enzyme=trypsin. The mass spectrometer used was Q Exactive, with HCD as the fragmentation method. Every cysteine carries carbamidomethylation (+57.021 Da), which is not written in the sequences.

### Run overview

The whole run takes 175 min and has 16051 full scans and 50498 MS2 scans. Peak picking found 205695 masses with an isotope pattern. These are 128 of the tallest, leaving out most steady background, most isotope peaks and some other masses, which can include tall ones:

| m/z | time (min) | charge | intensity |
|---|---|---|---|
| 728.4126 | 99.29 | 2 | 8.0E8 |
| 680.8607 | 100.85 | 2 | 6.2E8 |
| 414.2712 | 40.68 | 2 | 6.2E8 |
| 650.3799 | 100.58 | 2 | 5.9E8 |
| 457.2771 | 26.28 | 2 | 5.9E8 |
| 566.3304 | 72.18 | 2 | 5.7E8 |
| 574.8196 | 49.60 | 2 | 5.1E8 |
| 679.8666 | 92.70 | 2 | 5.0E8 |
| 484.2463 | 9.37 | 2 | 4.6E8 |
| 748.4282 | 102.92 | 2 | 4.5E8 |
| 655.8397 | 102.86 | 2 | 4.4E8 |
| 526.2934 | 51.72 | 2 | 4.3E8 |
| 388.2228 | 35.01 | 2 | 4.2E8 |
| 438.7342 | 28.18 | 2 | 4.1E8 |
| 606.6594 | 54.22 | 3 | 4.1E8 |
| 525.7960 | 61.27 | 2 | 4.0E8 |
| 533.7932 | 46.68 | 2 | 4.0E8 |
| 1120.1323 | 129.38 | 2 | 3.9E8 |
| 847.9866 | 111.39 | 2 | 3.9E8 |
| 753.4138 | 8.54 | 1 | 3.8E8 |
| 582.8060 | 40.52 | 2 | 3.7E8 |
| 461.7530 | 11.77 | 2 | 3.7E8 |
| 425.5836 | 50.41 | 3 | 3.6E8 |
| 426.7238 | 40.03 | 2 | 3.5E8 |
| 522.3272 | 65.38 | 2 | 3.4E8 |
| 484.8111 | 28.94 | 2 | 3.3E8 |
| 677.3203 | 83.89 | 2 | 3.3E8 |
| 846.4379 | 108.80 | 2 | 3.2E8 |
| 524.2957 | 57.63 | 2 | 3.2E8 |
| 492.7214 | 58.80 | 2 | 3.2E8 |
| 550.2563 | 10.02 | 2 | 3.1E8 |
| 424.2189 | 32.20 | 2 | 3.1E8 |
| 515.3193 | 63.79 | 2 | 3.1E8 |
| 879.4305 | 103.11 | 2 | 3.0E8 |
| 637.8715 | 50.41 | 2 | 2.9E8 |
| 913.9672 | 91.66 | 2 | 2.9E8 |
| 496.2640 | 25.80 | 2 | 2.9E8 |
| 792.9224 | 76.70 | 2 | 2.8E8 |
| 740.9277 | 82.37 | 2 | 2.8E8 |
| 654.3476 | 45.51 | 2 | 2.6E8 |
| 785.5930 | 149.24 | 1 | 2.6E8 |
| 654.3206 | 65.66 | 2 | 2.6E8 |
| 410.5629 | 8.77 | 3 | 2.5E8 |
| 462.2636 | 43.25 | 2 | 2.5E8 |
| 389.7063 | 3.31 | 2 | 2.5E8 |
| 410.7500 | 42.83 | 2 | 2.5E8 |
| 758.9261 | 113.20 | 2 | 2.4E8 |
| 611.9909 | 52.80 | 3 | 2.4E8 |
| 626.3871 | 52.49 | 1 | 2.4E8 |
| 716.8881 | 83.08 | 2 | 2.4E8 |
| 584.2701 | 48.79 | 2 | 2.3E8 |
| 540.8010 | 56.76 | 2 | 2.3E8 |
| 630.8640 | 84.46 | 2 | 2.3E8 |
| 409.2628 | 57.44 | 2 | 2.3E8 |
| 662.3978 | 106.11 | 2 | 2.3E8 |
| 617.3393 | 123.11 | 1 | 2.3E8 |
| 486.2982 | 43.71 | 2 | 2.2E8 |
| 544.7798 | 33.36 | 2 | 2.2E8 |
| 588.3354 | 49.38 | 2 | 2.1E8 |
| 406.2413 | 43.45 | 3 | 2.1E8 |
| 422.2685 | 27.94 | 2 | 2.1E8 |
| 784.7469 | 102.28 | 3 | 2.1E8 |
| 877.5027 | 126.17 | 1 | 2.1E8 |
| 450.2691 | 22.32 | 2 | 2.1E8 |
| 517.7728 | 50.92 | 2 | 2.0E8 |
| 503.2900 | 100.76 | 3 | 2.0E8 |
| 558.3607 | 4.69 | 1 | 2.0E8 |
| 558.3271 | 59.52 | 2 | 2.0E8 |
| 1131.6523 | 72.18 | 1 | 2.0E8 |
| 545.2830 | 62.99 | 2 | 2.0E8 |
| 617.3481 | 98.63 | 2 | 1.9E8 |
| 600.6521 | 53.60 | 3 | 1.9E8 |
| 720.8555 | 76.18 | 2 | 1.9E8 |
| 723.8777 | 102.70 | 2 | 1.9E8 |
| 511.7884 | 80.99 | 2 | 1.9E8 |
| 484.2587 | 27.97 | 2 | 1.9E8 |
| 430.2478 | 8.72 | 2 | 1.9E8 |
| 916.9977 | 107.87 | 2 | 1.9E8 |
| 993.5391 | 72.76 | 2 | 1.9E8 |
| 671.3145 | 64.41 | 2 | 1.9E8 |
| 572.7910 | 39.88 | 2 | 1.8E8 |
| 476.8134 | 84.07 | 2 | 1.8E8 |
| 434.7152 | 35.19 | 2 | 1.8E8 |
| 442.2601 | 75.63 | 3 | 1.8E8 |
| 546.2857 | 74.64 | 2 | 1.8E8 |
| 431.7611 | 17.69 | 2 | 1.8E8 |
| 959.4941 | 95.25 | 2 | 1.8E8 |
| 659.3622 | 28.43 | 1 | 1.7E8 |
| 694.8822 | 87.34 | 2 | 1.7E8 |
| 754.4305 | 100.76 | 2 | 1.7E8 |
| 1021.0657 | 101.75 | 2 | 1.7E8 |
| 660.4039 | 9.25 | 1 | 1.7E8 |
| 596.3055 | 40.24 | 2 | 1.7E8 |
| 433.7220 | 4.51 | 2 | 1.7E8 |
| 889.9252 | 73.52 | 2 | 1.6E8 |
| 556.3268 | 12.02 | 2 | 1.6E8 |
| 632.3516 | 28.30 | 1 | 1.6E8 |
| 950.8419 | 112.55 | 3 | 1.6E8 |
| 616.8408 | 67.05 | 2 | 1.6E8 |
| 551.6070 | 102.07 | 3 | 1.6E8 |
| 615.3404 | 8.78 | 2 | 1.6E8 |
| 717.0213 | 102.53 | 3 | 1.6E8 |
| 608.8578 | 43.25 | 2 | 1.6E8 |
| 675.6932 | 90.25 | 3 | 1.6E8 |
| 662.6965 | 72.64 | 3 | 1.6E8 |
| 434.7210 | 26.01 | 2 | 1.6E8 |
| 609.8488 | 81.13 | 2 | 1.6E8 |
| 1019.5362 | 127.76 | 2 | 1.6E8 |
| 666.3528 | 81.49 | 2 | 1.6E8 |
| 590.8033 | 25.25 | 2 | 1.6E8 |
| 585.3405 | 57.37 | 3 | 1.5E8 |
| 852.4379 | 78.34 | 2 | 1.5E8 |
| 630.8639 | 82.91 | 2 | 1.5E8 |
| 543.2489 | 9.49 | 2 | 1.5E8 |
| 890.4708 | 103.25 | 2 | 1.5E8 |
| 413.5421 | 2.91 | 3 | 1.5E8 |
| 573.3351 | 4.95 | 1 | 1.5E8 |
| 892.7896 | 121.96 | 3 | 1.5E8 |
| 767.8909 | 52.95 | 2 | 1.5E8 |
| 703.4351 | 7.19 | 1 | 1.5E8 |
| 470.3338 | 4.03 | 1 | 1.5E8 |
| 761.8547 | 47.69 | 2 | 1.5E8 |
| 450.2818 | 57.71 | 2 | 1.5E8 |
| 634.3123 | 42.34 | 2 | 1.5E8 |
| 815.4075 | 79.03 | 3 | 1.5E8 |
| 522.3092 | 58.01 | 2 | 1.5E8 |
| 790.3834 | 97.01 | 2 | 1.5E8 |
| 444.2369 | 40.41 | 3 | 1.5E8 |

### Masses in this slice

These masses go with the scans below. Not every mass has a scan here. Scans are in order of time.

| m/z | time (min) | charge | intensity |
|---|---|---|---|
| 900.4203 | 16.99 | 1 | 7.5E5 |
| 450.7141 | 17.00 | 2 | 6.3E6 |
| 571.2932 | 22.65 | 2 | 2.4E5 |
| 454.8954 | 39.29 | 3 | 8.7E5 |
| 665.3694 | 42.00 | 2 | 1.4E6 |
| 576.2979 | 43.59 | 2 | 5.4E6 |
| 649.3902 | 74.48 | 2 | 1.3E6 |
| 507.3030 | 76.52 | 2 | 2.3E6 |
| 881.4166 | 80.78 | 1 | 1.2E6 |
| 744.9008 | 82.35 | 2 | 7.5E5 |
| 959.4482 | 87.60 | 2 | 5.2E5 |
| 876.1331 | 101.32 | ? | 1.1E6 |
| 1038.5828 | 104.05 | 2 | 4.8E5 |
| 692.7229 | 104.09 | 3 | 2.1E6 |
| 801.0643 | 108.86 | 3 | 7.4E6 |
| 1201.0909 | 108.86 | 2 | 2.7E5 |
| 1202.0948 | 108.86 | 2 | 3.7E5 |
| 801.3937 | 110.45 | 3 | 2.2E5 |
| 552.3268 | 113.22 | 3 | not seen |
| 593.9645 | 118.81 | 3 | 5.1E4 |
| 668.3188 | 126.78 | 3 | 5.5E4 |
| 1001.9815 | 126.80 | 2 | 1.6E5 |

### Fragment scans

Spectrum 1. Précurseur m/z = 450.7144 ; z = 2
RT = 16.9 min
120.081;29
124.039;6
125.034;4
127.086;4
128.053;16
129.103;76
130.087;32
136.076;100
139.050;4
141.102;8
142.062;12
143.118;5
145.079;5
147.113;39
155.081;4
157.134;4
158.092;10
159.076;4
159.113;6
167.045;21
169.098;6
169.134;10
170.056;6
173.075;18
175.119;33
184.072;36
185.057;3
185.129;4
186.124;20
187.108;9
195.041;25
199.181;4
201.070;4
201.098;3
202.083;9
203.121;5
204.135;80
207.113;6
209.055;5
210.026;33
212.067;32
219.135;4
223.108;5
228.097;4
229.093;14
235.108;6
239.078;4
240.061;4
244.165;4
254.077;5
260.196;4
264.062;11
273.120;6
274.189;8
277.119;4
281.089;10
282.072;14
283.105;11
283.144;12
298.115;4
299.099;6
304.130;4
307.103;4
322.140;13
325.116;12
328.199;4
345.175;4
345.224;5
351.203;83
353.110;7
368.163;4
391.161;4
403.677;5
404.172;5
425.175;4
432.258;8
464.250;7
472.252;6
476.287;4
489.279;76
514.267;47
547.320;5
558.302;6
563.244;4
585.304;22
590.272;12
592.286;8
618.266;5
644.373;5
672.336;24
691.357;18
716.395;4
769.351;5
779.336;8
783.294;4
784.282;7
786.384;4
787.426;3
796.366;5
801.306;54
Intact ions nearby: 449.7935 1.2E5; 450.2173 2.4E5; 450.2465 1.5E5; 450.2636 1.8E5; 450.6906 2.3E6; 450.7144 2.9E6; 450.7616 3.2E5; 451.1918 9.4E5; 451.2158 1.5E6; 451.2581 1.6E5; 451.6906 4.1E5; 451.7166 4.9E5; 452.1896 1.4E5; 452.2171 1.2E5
Best hit: NNSAYFGK - very high
Ions assigned: 136.076: Y immonium, 351.203: y_3, 204.135: y_2, 129.103: y_1-H2O, 514.267: y_4, 147.113: y_1, 130.087: y_1-NH3, 212.067: b_2-NH3, 120.081: F immonium, 672.336: y_6, 585.304: y_5, 186.124: y_2-H2O, 229.093: b_2, 322.140: int(SAY), 187.108: y_2-NH3, 273.120: int(NSA), 299.099: b_3-NH3, 769.351: y_7-NH3, 304.130: int(SAY-H2O), 298.115: b_3-H2O, 368.163: int(YFG), 786.384: y_7, 201.098: a_2

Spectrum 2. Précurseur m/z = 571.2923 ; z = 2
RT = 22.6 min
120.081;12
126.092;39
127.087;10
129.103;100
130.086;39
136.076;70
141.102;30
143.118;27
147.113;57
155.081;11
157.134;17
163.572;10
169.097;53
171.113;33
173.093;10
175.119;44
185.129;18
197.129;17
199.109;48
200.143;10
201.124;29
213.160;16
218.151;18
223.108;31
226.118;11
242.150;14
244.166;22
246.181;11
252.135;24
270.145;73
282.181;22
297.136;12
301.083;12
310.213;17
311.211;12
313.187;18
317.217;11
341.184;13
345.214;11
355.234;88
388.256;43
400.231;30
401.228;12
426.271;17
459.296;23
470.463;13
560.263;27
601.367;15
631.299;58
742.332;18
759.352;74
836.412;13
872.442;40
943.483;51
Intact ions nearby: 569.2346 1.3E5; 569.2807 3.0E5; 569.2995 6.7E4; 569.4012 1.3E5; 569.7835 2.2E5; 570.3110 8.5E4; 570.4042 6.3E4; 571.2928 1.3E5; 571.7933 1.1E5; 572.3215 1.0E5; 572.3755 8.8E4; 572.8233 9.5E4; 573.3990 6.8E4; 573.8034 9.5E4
Best hit: TPALQACPQR - very high
Ions assigned: 759.352: y_6, 270.145: b_3, 631.299: y_5, 943.483: y_8, 199.109: b_2, 175.119: y_1, 872.442: y_7, 171.113: a_2, 400.231: y_3, 560.263: y_4, 252.135: b_3-H2O, 282.181: int(PAL), 742.332: y_6-NH3, 313.187: int(ALQ), 242.150: a_3

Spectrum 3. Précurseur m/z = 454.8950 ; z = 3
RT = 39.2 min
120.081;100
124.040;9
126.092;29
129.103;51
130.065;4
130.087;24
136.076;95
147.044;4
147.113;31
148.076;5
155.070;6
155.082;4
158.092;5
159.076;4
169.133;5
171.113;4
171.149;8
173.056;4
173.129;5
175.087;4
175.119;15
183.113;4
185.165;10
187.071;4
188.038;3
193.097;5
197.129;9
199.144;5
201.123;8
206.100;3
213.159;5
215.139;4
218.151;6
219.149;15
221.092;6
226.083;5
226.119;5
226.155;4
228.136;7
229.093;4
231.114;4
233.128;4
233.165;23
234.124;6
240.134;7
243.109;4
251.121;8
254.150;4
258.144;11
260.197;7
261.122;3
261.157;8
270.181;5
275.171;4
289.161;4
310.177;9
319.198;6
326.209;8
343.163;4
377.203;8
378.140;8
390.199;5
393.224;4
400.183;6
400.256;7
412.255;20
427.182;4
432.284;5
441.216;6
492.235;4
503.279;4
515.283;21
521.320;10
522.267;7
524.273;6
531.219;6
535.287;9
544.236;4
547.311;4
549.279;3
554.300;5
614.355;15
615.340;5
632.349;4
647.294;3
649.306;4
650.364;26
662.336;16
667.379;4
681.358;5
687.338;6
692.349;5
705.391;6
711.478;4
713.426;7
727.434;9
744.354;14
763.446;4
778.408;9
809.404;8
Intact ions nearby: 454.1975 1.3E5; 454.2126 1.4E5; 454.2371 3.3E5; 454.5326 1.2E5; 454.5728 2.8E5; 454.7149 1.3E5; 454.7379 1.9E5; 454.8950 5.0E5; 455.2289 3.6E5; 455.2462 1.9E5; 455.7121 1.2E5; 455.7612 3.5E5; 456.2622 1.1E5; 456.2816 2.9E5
Best hit: unknown

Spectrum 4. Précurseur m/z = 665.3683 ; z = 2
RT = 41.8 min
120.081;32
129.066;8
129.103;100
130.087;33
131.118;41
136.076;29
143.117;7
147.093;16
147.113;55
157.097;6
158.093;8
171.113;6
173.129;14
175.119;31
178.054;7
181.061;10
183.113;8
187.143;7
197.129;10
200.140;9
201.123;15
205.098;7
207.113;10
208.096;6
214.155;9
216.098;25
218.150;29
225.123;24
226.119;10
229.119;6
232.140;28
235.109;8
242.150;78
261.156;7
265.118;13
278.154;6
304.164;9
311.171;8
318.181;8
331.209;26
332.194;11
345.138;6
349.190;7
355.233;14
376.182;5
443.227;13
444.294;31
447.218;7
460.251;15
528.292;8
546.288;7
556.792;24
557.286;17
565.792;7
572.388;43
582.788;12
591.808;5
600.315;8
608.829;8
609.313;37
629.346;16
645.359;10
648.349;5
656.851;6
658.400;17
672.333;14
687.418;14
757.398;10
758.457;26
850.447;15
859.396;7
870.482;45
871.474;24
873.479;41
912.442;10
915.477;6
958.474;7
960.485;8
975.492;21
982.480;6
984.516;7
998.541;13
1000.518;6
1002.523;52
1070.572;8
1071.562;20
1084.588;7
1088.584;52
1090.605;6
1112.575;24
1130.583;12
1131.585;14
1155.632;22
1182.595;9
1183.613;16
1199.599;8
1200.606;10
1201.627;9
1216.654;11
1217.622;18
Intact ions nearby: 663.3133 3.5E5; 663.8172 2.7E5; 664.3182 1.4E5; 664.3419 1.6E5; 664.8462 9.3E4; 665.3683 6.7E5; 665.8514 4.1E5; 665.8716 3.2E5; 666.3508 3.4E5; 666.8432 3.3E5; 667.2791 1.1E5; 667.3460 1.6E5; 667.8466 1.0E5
Best hit: IQLFRPDQNAK - very high
Ions assigned: 129.103: y_1-H2O, 242.150: b_2, 147.113: y_1, 1088.584: y_9, 870.482: b_7, 130.087: y_1-NH3, 120.081: F immonium, 218.150: y_2, 225.123: b_2-NH3, 1112.575: b_9, 556.792: b_9 2+, 1155.632: a_10, 975.492: y_8, 1071.562: y_9-NH3, 658.400: b_5, 1183.613: b_10, 201.123: y_2-NH3, 460.251: y_4, 355.233: b_3, 672.333: y_6, 998.541: b_8, 443.227: y_4-NH3, 332.194: y_3, 1216.654: y_10, 1200.606: y_10-NH3 isotope, 214.155: a_2, 200.140: y_2-H2O, 1070.572: y_9-H2O, 608.829: y_10 2+, 1199.599: y_10-NH3, 600.315: y_10-NH3 2+, 958.474: y_8-NH3, 1084.588: a_9, 656.851: precursor-NH3 2+

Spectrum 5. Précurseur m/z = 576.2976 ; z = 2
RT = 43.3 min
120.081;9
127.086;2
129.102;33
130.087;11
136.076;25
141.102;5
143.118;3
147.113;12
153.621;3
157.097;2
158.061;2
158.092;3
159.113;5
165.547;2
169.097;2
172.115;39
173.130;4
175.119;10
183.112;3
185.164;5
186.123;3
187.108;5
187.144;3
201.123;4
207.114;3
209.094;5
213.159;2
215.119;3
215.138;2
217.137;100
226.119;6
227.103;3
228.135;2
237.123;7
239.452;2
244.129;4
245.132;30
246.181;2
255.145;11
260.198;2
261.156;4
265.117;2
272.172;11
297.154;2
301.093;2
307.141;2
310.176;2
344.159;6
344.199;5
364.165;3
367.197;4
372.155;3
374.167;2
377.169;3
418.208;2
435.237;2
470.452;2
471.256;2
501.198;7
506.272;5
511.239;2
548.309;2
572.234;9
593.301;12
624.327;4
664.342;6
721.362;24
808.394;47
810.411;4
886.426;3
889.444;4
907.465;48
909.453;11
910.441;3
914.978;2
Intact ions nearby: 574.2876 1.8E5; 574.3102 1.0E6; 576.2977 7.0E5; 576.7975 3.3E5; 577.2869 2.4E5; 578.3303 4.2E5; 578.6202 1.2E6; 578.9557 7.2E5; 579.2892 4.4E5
Best hit: MIVSGASAYPR - very high
Ions assigned: 217.137: a_2, 907.465: y_9, 808.394: y_8, 245.132: b_2, 136.076: Y immonium, 721.362: y_7, 593.301: y_5, 272.172: y_2, 255.145: y_2-NH3, 175.119: y_1, 226.119: int(VSG-H2O), 664.342: y_6, 185.164: int(IV-CO), 506.272: y_4, 159.113: int(VS-CO), 187.108: int(VS), 344.199: b_3, 889.444: y_9-H2O, 244.129: int(VSG), 158.092: y_1-NH3, 435.237: y_3, 418.208: y_3-NH3, 169.097: int(VS-H2O), 297.154: y_5 2+, 213.159: int(IV)

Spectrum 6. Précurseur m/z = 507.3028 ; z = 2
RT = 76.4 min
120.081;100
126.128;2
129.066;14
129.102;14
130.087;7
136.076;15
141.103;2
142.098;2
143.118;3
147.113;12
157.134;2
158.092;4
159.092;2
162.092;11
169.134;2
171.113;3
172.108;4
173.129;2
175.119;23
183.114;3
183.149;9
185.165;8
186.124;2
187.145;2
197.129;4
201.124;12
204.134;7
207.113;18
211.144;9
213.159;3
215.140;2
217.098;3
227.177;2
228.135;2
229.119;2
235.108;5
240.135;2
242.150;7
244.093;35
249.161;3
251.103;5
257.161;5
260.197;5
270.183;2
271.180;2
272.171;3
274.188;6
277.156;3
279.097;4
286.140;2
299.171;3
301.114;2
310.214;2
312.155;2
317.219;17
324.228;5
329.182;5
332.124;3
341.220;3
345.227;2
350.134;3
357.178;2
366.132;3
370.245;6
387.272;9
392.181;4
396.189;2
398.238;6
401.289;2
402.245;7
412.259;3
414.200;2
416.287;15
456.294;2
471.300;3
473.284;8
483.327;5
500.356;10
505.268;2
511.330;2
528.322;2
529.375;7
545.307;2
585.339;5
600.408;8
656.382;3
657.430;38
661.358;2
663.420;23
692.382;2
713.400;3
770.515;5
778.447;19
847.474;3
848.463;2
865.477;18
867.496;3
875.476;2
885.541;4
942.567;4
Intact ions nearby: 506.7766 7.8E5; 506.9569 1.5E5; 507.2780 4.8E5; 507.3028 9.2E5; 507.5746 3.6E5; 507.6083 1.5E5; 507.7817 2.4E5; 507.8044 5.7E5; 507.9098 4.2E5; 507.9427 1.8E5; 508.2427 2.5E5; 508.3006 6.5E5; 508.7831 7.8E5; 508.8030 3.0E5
Best hit: AGDLGAIVGLK - very high
Ions assigned: 657.430: y_7, 244.093: b_3, 317.219: y_3, 416.287: y_4, 129.066: b_2, 129.102: y_1-H2O, 147.113: y_1, 600.408: y_6, 130.087: y_1-NH3, 242.150: int(LGA), 529.375: y_5, 329.182: a_4, 770.515: y_8, 260.197: y_2, 885.541: y_9, 942.567: y_10, 867.496: b_10, 341.220: int(GAIV), 270.183: int(IVG), 286.140: int(GDL), 414.200: b_5, 396.189: b_5-H2O, 357.178: b_4

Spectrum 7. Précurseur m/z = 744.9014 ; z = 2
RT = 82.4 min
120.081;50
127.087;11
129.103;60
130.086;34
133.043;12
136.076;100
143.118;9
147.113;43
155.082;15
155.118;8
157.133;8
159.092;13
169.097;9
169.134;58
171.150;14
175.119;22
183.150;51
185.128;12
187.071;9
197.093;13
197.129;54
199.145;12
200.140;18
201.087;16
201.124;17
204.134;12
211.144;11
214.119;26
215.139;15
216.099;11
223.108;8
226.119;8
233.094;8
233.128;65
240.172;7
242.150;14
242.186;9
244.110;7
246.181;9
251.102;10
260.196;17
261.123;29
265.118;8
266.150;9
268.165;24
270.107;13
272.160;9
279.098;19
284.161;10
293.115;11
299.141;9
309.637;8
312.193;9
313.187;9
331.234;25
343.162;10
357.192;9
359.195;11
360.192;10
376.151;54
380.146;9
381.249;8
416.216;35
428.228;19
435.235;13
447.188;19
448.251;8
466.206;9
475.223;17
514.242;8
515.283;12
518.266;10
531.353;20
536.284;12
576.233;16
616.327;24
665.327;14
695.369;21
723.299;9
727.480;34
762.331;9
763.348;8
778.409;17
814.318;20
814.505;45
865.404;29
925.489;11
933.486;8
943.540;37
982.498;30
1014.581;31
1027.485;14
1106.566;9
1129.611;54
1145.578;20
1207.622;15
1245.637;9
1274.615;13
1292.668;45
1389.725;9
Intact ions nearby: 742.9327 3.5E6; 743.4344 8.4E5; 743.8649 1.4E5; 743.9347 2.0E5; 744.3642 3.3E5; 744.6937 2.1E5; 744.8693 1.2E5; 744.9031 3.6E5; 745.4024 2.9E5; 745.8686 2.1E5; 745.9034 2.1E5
Best hit: VPYDAESPVSIALK - very high
Ions assigned: 136.076: Y immonium, 129.103: y_1-H2O, 169.134: a_2, 197.129: b_2, 1129.611: y_11, 376.151: int(PYD), 814.505: y_8, 1292.668: y_12, 147.113: y_1, 943.540: y_9, 130.086: y_1-NH3, 727.480: y_7, 1014.581: y_10, 331.234: y_3, 695.369: y_13 2+, 531.353: y_5, 447.188: int(PYDA), 260.196: y_2, 475.223: b_4, 576.233: int(PYDAE), 1027.485: b_10-H2O, 284.161: int(SPV), 360.192: b_3, 242.186: y_2-H2O, 272.160: int(SIA), 762.331: b_7, 1389.725: y_13, 266.150: int(SPV-H2O)

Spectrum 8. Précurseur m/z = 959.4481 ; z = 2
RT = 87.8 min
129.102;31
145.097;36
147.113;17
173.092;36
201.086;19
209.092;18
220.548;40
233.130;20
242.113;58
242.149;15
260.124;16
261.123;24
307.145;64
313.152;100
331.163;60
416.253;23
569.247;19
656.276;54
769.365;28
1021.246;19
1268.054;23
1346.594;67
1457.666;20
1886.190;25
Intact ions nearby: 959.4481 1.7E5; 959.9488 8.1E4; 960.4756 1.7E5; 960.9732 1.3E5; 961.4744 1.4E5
Best hit: TASAIQPSEYTLSFDCK - very high
Ions assigned: 313.152: b_4-H2O, 1346.594: y_11, 307.145: y_2, 331.163: b_4, 242.113: b_3-H2O, 656.276: y_5, 145.097: a_2, 173.092: b_2, 129.102: y_1-H2O, 769.365: y_6, 569.247: y_4, 147.113: y_1, 260.124: b_3, 242.149: int(IQ)

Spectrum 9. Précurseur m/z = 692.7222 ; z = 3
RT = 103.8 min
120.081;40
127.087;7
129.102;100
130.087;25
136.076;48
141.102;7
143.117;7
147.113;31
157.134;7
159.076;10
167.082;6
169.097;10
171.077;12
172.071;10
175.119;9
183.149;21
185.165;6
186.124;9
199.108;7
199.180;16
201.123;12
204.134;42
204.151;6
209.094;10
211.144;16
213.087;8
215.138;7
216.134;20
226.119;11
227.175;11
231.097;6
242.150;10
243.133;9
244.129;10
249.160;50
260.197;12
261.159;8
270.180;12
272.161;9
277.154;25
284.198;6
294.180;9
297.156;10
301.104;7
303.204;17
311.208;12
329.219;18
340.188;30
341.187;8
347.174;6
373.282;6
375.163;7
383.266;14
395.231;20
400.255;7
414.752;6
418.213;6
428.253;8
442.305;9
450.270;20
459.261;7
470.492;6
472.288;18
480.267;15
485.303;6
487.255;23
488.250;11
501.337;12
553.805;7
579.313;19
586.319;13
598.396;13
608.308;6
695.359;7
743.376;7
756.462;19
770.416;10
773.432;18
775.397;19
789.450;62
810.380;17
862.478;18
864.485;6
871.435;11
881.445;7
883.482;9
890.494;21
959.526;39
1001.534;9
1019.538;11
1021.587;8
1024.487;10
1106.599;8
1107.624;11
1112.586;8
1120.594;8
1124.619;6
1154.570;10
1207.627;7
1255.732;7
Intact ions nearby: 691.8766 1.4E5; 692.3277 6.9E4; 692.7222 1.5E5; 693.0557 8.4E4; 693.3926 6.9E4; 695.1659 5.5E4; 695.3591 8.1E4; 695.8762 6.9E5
Best hit: SKLIGVSALSTETPLEFVGK - very high
Ions assigned: 129.102: y_1-H2O, 789.450: y_7, 204.134: y_2, 120.081: F immonium, 147.113: y_1, 340.188: int(PLE), 130.087: y_1-NH3, 487.255: int(PLEF), 890.494: y_8, 450.270: y_4, 395.231: y_7 2+, 216.134: b_2, 579.313: y_5, 756.462: b_8, 329.219: b_3, 303.204: y_3, 383.266: int(LIGV), 598.396: b_6, 270.180: int(IGV), 311.208: b_3-H2O, 1019.538: y_9, 226.119: int(GVS-H2O), 244.129: int(GVS), 272.161: int(SAL), 1001.534: y_9-H2O, 186.124: y_2-H2O, 442.305: b_4, 1120.594: y_10, 1207.627: y_11, 199.108: b_2-NH3, 284.198: int(LIG)

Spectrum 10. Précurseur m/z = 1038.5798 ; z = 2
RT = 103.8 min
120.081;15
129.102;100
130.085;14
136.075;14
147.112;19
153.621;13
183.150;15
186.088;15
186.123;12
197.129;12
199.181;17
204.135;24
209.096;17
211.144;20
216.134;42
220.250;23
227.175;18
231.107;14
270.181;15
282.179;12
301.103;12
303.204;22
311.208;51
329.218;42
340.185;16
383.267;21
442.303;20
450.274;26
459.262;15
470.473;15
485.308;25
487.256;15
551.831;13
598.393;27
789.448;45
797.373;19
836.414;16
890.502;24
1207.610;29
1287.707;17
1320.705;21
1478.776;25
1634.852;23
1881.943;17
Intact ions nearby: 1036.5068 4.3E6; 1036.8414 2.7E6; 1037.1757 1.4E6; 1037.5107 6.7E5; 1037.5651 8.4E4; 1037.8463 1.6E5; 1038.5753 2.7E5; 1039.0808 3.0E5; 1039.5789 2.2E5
The same neutral mass as scan 9, at another charge and at about the same time. Shared peaks include scan 9's b_6, y_1, y_2, y_3, y_4, y_7, y_8 and y_11.
Best hit: SKLIGVSALSTETPLEFVGK - very high
Ions assigned: 129.102: y_1-H2O, 311.208: b_3-H2O, 789.448: y_7, 329.218: b_3, 216.134: b_2, 1207.610: y_11, 598.393: b_6, 450.274: y_4, 1478.776: y_14, 890.502: y_8, 204.135: y_2, 1634.852: y_16, 303.204: y_3, 1320.705: y_12, 383.267: int(LIGV), 442.303: b_4, 211.144: int(PL), 147.112: y_1, 227.175: int(LI), 1287.707: b_13, 199.181: int(LI-CO), 340.185: int(PLE), 120.081: F immonium, 270.181: int(IGV), 487.256: int(PLEF), 183.150: int(PL-CO), 130.085: y_1-NH3, 186.123: y_2-H2O

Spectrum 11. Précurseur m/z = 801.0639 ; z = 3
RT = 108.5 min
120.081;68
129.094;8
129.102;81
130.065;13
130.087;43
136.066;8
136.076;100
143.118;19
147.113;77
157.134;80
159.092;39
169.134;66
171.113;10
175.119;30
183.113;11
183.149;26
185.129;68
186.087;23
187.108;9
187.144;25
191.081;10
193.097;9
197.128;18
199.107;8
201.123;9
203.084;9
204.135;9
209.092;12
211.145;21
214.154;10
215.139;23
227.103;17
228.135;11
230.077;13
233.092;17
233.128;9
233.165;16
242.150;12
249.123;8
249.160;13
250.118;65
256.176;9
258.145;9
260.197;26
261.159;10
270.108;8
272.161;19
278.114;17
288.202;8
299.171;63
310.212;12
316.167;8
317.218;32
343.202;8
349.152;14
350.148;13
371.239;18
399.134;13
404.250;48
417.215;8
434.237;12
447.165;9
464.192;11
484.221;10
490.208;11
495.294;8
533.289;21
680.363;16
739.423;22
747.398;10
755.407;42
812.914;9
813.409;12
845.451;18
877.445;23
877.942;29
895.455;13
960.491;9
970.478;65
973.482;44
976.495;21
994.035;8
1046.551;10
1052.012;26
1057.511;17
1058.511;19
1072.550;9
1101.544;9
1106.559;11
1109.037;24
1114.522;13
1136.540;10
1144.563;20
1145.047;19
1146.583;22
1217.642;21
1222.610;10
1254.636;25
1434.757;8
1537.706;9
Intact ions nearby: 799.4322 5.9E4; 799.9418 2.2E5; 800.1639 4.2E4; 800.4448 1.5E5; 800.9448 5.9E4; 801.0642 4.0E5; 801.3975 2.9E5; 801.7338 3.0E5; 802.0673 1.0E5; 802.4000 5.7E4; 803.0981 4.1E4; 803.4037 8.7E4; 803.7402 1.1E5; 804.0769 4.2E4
Best hit: IANYWEDVRPVYSQFESGLK - very high
Ions assigned: 136.076: Y immonium, 129.102: y_1-H2O, 157.134: a_2, 147.113: y_1, 185.129: b_2, 120.081: F immonium, 169.134: int(PV-CO), 970.478: y_16 2+, 250.118: int(NY-CO), 299.171: b_3, 404.250: y_4, 130.087: y_1-NH3, 755.407: y_13 2+, 159.092: W immonium, 317.218: y_3, 877.942: y_15 2+ isotope, 1052.012: y_17 2+, 260.197: y_2, 1254.636: y_11, 1109.037: y_18 2+, 186.087: int(AN), 877.445: y_15 2+, 533.289: y_5, 1144.563: y_19 2+, 143.118: int(GL-CO), 1058.511: y_9, 197.128: int(PV), 278.114: int(NY), 680.363: y_6, 349.152: int(ANY), 350.148: int(YW), 895.455: y_8, 813.409: y_14 2+ isotope, 464.192: int(NYW), 171.113: int(GL), 812.914: y_14 2+, 258.145: y_5-H2O 2+, 256.176: int(VR)

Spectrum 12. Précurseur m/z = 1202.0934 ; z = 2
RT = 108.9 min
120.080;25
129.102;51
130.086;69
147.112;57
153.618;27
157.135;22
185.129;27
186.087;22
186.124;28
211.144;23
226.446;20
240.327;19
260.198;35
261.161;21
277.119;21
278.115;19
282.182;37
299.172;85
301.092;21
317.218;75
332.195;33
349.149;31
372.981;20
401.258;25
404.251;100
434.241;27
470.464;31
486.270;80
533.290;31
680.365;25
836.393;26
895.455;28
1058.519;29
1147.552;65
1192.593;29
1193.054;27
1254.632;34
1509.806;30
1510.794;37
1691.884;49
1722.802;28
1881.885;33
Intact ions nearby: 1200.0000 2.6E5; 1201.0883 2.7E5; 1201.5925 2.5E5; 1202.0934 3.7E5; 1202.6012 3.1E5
Best hit: IANYWEDVRPVYSQFESGLK isolated at M+2 - very high
Ions assigned: 404.251: y_4, 299.172: b_3, 317.218: y_3, 130.086: y_1-NH3, 1147.552: b_9, 147.112: y_1, 129.102: y_1-H2O, 260.198: y_2, 1254.632: y_11, 533.290: y_5, 349.149: int(ANY), 1509.806: y_13, 1192.593: precursor-NH3 2+, 1058.519: y_9, 895.455: y_8, 185.129: b_2, 120.080: F immonium, 680.365: y_6, 186.087: int(AN), 157.135: a_2, 277.119: int(FE), 278.115: int(NY)

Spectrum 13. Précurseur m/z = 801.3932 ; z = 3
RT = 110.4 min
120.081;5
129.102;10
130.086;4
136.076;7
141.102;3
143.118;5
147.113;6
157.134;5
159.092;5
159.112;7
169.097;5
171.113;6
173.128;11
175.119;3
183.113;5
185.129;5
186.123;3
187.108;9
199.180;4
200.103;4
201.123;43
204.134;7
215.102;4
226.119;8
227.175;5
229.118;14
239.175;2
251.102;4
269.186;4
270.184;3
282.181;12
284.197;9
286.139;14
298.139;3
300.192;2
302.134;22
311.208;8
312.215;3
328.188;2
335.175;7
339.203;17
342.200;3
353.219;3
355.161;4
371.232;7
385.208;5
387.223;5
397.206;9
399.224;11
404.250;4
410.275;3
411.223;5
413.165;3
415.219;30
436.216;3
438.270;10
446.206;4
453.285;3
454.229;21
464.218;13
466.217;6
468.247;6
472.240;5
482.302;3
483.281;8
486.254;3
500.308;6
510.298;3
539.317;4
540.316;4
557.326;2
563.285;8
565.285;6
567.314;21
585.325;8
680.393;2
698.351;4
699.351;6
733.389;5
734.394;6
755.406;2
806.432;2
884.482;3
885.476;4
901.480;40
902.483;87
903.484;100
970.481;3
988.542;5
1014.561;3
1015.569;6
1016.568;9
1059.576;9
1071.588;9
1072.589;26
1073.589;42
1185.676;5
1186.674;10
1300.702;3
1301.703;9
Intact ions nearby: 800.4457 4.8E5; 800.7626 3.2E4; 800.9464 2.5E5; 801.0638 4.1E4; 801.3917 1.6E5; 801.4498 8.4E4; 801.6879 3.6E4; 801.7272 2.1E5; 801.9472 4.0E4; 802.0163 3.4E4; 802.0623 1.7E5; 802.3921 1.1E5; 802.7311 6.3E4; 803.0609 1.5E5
Best hit: IAN[+0.9840]YWEDVRPVYSQFESGLK - low
Ions assigned: 129.102: y_1-H2O, 159.112: y_3 2+, 136.076: Y immonium, 147.113: y_1, 157.134: a_2, 120.081: F immonium, 387.223: y_4-NH3, 185.129: b_2, 159.092: W immonium, 130.086: y_1-NH3, 404.250: y_4, 970.481: y_16 2+, 300.192: y_3-NH3, 755.406: y_13 2+

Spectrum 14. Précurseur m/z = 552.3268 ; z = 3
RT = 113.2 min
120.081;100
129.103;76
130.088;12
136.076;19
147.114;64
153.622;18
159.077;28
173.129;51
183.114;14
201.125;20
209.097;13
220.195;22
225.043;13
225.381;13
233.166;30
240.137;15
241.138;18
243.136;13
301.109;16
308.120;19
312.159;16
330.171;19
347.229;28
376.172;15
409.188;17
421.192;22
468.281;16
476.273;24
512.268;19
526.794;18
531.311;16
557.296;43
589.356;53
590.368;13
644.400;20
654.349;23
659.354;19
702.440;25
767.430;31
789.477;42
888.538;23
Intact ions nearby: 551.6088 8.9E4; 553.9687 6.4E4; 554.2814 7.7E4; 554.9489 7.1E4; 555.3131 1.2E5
Best hit: DALKEPIVSIIESIK - very high
Ions assigned: 129.103: y_1-H2O, 147.114: y_1, 589.356: y_5, 557.296: b_5, 789.477: y_7, 767.430: b_7, 347.229: y_3, 159.077: a_2, 702.440: y_6, 476.273: y_4, 654.349: b_6, 888.538: y_8, 468.281: int(LKEP), 130.088: y_1-NH3

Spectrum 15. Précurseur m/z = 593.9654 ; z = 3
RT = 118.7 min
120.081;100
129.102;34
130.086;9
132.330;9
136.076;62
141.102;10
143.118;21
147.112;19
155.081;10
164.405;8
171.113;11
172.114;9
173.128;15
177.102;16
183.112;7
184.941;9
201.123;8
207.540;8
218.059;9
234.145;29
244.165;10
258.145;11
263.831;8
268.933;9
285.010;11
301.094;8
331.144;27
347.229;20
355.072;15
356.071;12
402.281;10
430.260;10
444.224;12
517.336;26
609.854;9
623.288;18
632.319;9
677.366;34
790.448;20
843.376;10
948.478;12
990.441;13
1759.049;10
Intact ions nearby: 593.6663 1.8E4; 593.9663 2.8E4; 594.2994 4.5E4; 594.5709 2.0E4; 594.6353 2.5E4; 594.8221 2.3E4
Best hit: KMESFYGFLCGILSK - very high
Ions assigned: 120.081: F immonium, 136.076: Y immonium, 677.366: y_6, 129.102: y_1-H2O, 234.145: y_2, 331.144: int(LCG), 517.336: y_5, 143.118: int(GI-CO), 790.448: y_7, 347.229: y_3, 147.112: y_1, 623.288: b_5, 173.128: int(LS-CO), 990.441: b_8, 171.113: int(GI), 843.376: b_7, 218.059: int(CG), 130.086: y_1-NH3, 201.123: int(LS), 183.112: int(LS-H2O)

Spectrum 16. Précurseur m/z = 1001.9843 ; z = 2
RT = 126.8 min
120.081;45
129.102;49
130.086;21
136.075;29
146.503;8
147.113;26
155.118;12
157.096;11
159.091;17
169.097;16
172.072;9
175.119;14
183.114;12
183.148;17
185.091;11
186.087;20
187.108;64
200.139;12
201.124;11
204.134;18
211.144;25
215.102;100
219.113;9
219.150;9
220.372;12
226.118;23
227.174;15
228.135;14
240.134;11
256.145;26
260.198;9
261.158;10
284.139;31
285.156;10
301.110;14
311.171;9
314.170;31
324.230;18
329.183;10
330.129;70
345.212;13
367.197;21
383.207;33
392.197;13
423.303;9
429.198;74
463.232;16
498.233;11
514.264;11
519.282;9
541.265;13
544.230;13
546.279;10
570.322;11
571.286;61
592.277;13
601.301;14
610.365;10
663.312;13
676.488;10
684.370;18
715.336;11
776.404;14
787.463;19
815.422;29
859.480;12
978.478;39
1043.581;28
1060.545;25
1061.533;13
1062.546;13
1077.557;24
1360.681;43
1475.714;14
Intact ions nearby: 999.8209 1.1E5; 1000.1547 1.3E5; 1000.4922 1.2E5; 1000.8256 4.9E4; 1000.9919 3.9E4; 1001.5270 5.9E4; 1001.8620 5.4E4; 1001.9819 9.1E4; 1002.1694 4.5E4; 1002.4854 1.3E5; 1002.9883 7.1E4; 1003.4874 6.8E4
Best hit: VDVDVDPWVYMIGFGYK - very high
Ions assigned: 215.102: b_2, 429.198: b_4, 330.129: int(DVD), 187.108: a_2, 571.286: y_5, 129.102: y_1-H2O, 120.081: F immonium, 1360.681: y_11, 978.478: y_8, 383.207: int(PWV), 314.170: b_3, 284.139: int(PW), 136.075: Y immonium, 815.422: y_7, 256.145: int(PW-CO), 147.113: y_1, 1077.557: y_9, 367.197: y_3, 130.086: y_1-NH3, 684.370: y_6, 159.091: W immonium, 1475.714: y_12, 498.233: int(VDPW), 514.264: y_4

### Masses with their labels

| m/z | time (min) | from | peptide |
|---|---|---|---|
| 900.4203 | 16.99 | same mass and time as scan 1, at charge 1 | NNSAYFGK |
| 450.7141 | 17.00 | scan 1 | NNSAYFGK |
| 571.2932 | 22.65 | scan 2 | TPALQACPQR |
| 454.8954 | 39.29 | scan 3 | unknown |
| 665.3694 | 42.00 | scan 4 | IQLFRPDQNAK |
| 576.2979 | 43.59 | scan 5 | MIVSGASAYPR |
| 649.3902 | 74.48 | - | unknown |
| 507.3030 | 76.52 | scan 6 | AGDLGAIVGLK |
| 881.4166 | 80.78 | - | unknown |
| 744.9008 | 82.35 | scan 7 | VPYDAESPVSIALK |
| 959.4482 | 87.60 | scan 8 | TASAIQPSEYTLSFDCK |
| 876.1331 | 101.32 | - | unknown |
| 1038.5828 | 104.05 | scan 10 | SKLIGVSALSTETPLEFVGK |
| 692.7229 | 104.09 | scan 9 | SKLIGVSALSTETPLEFVGK |
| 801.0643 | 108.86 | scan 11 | IANYWEDVRPVYSQFESGLK |
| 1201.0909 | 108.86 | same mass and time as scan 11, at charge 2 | IANYWEDVRPVYSQFESGLK |
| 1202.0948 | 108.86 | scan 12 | IANYWEDVRPVYSQFESGLK isolated at M+2 |
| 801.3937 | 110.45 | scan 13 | IAN[+0.9840]YWEDVRPVYSQFESGLK (only a guess) |
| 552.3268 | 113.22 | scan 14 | DALKEPIVSIIESIK |
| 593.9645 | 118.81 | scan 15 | KMESFYGFLCGILSK |
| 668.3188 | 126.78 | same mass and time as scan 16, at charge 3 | VDVDVDPWVYMIGFGYK |
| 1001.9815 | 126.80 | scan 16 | VDVDVDPWVYMIGFGYK |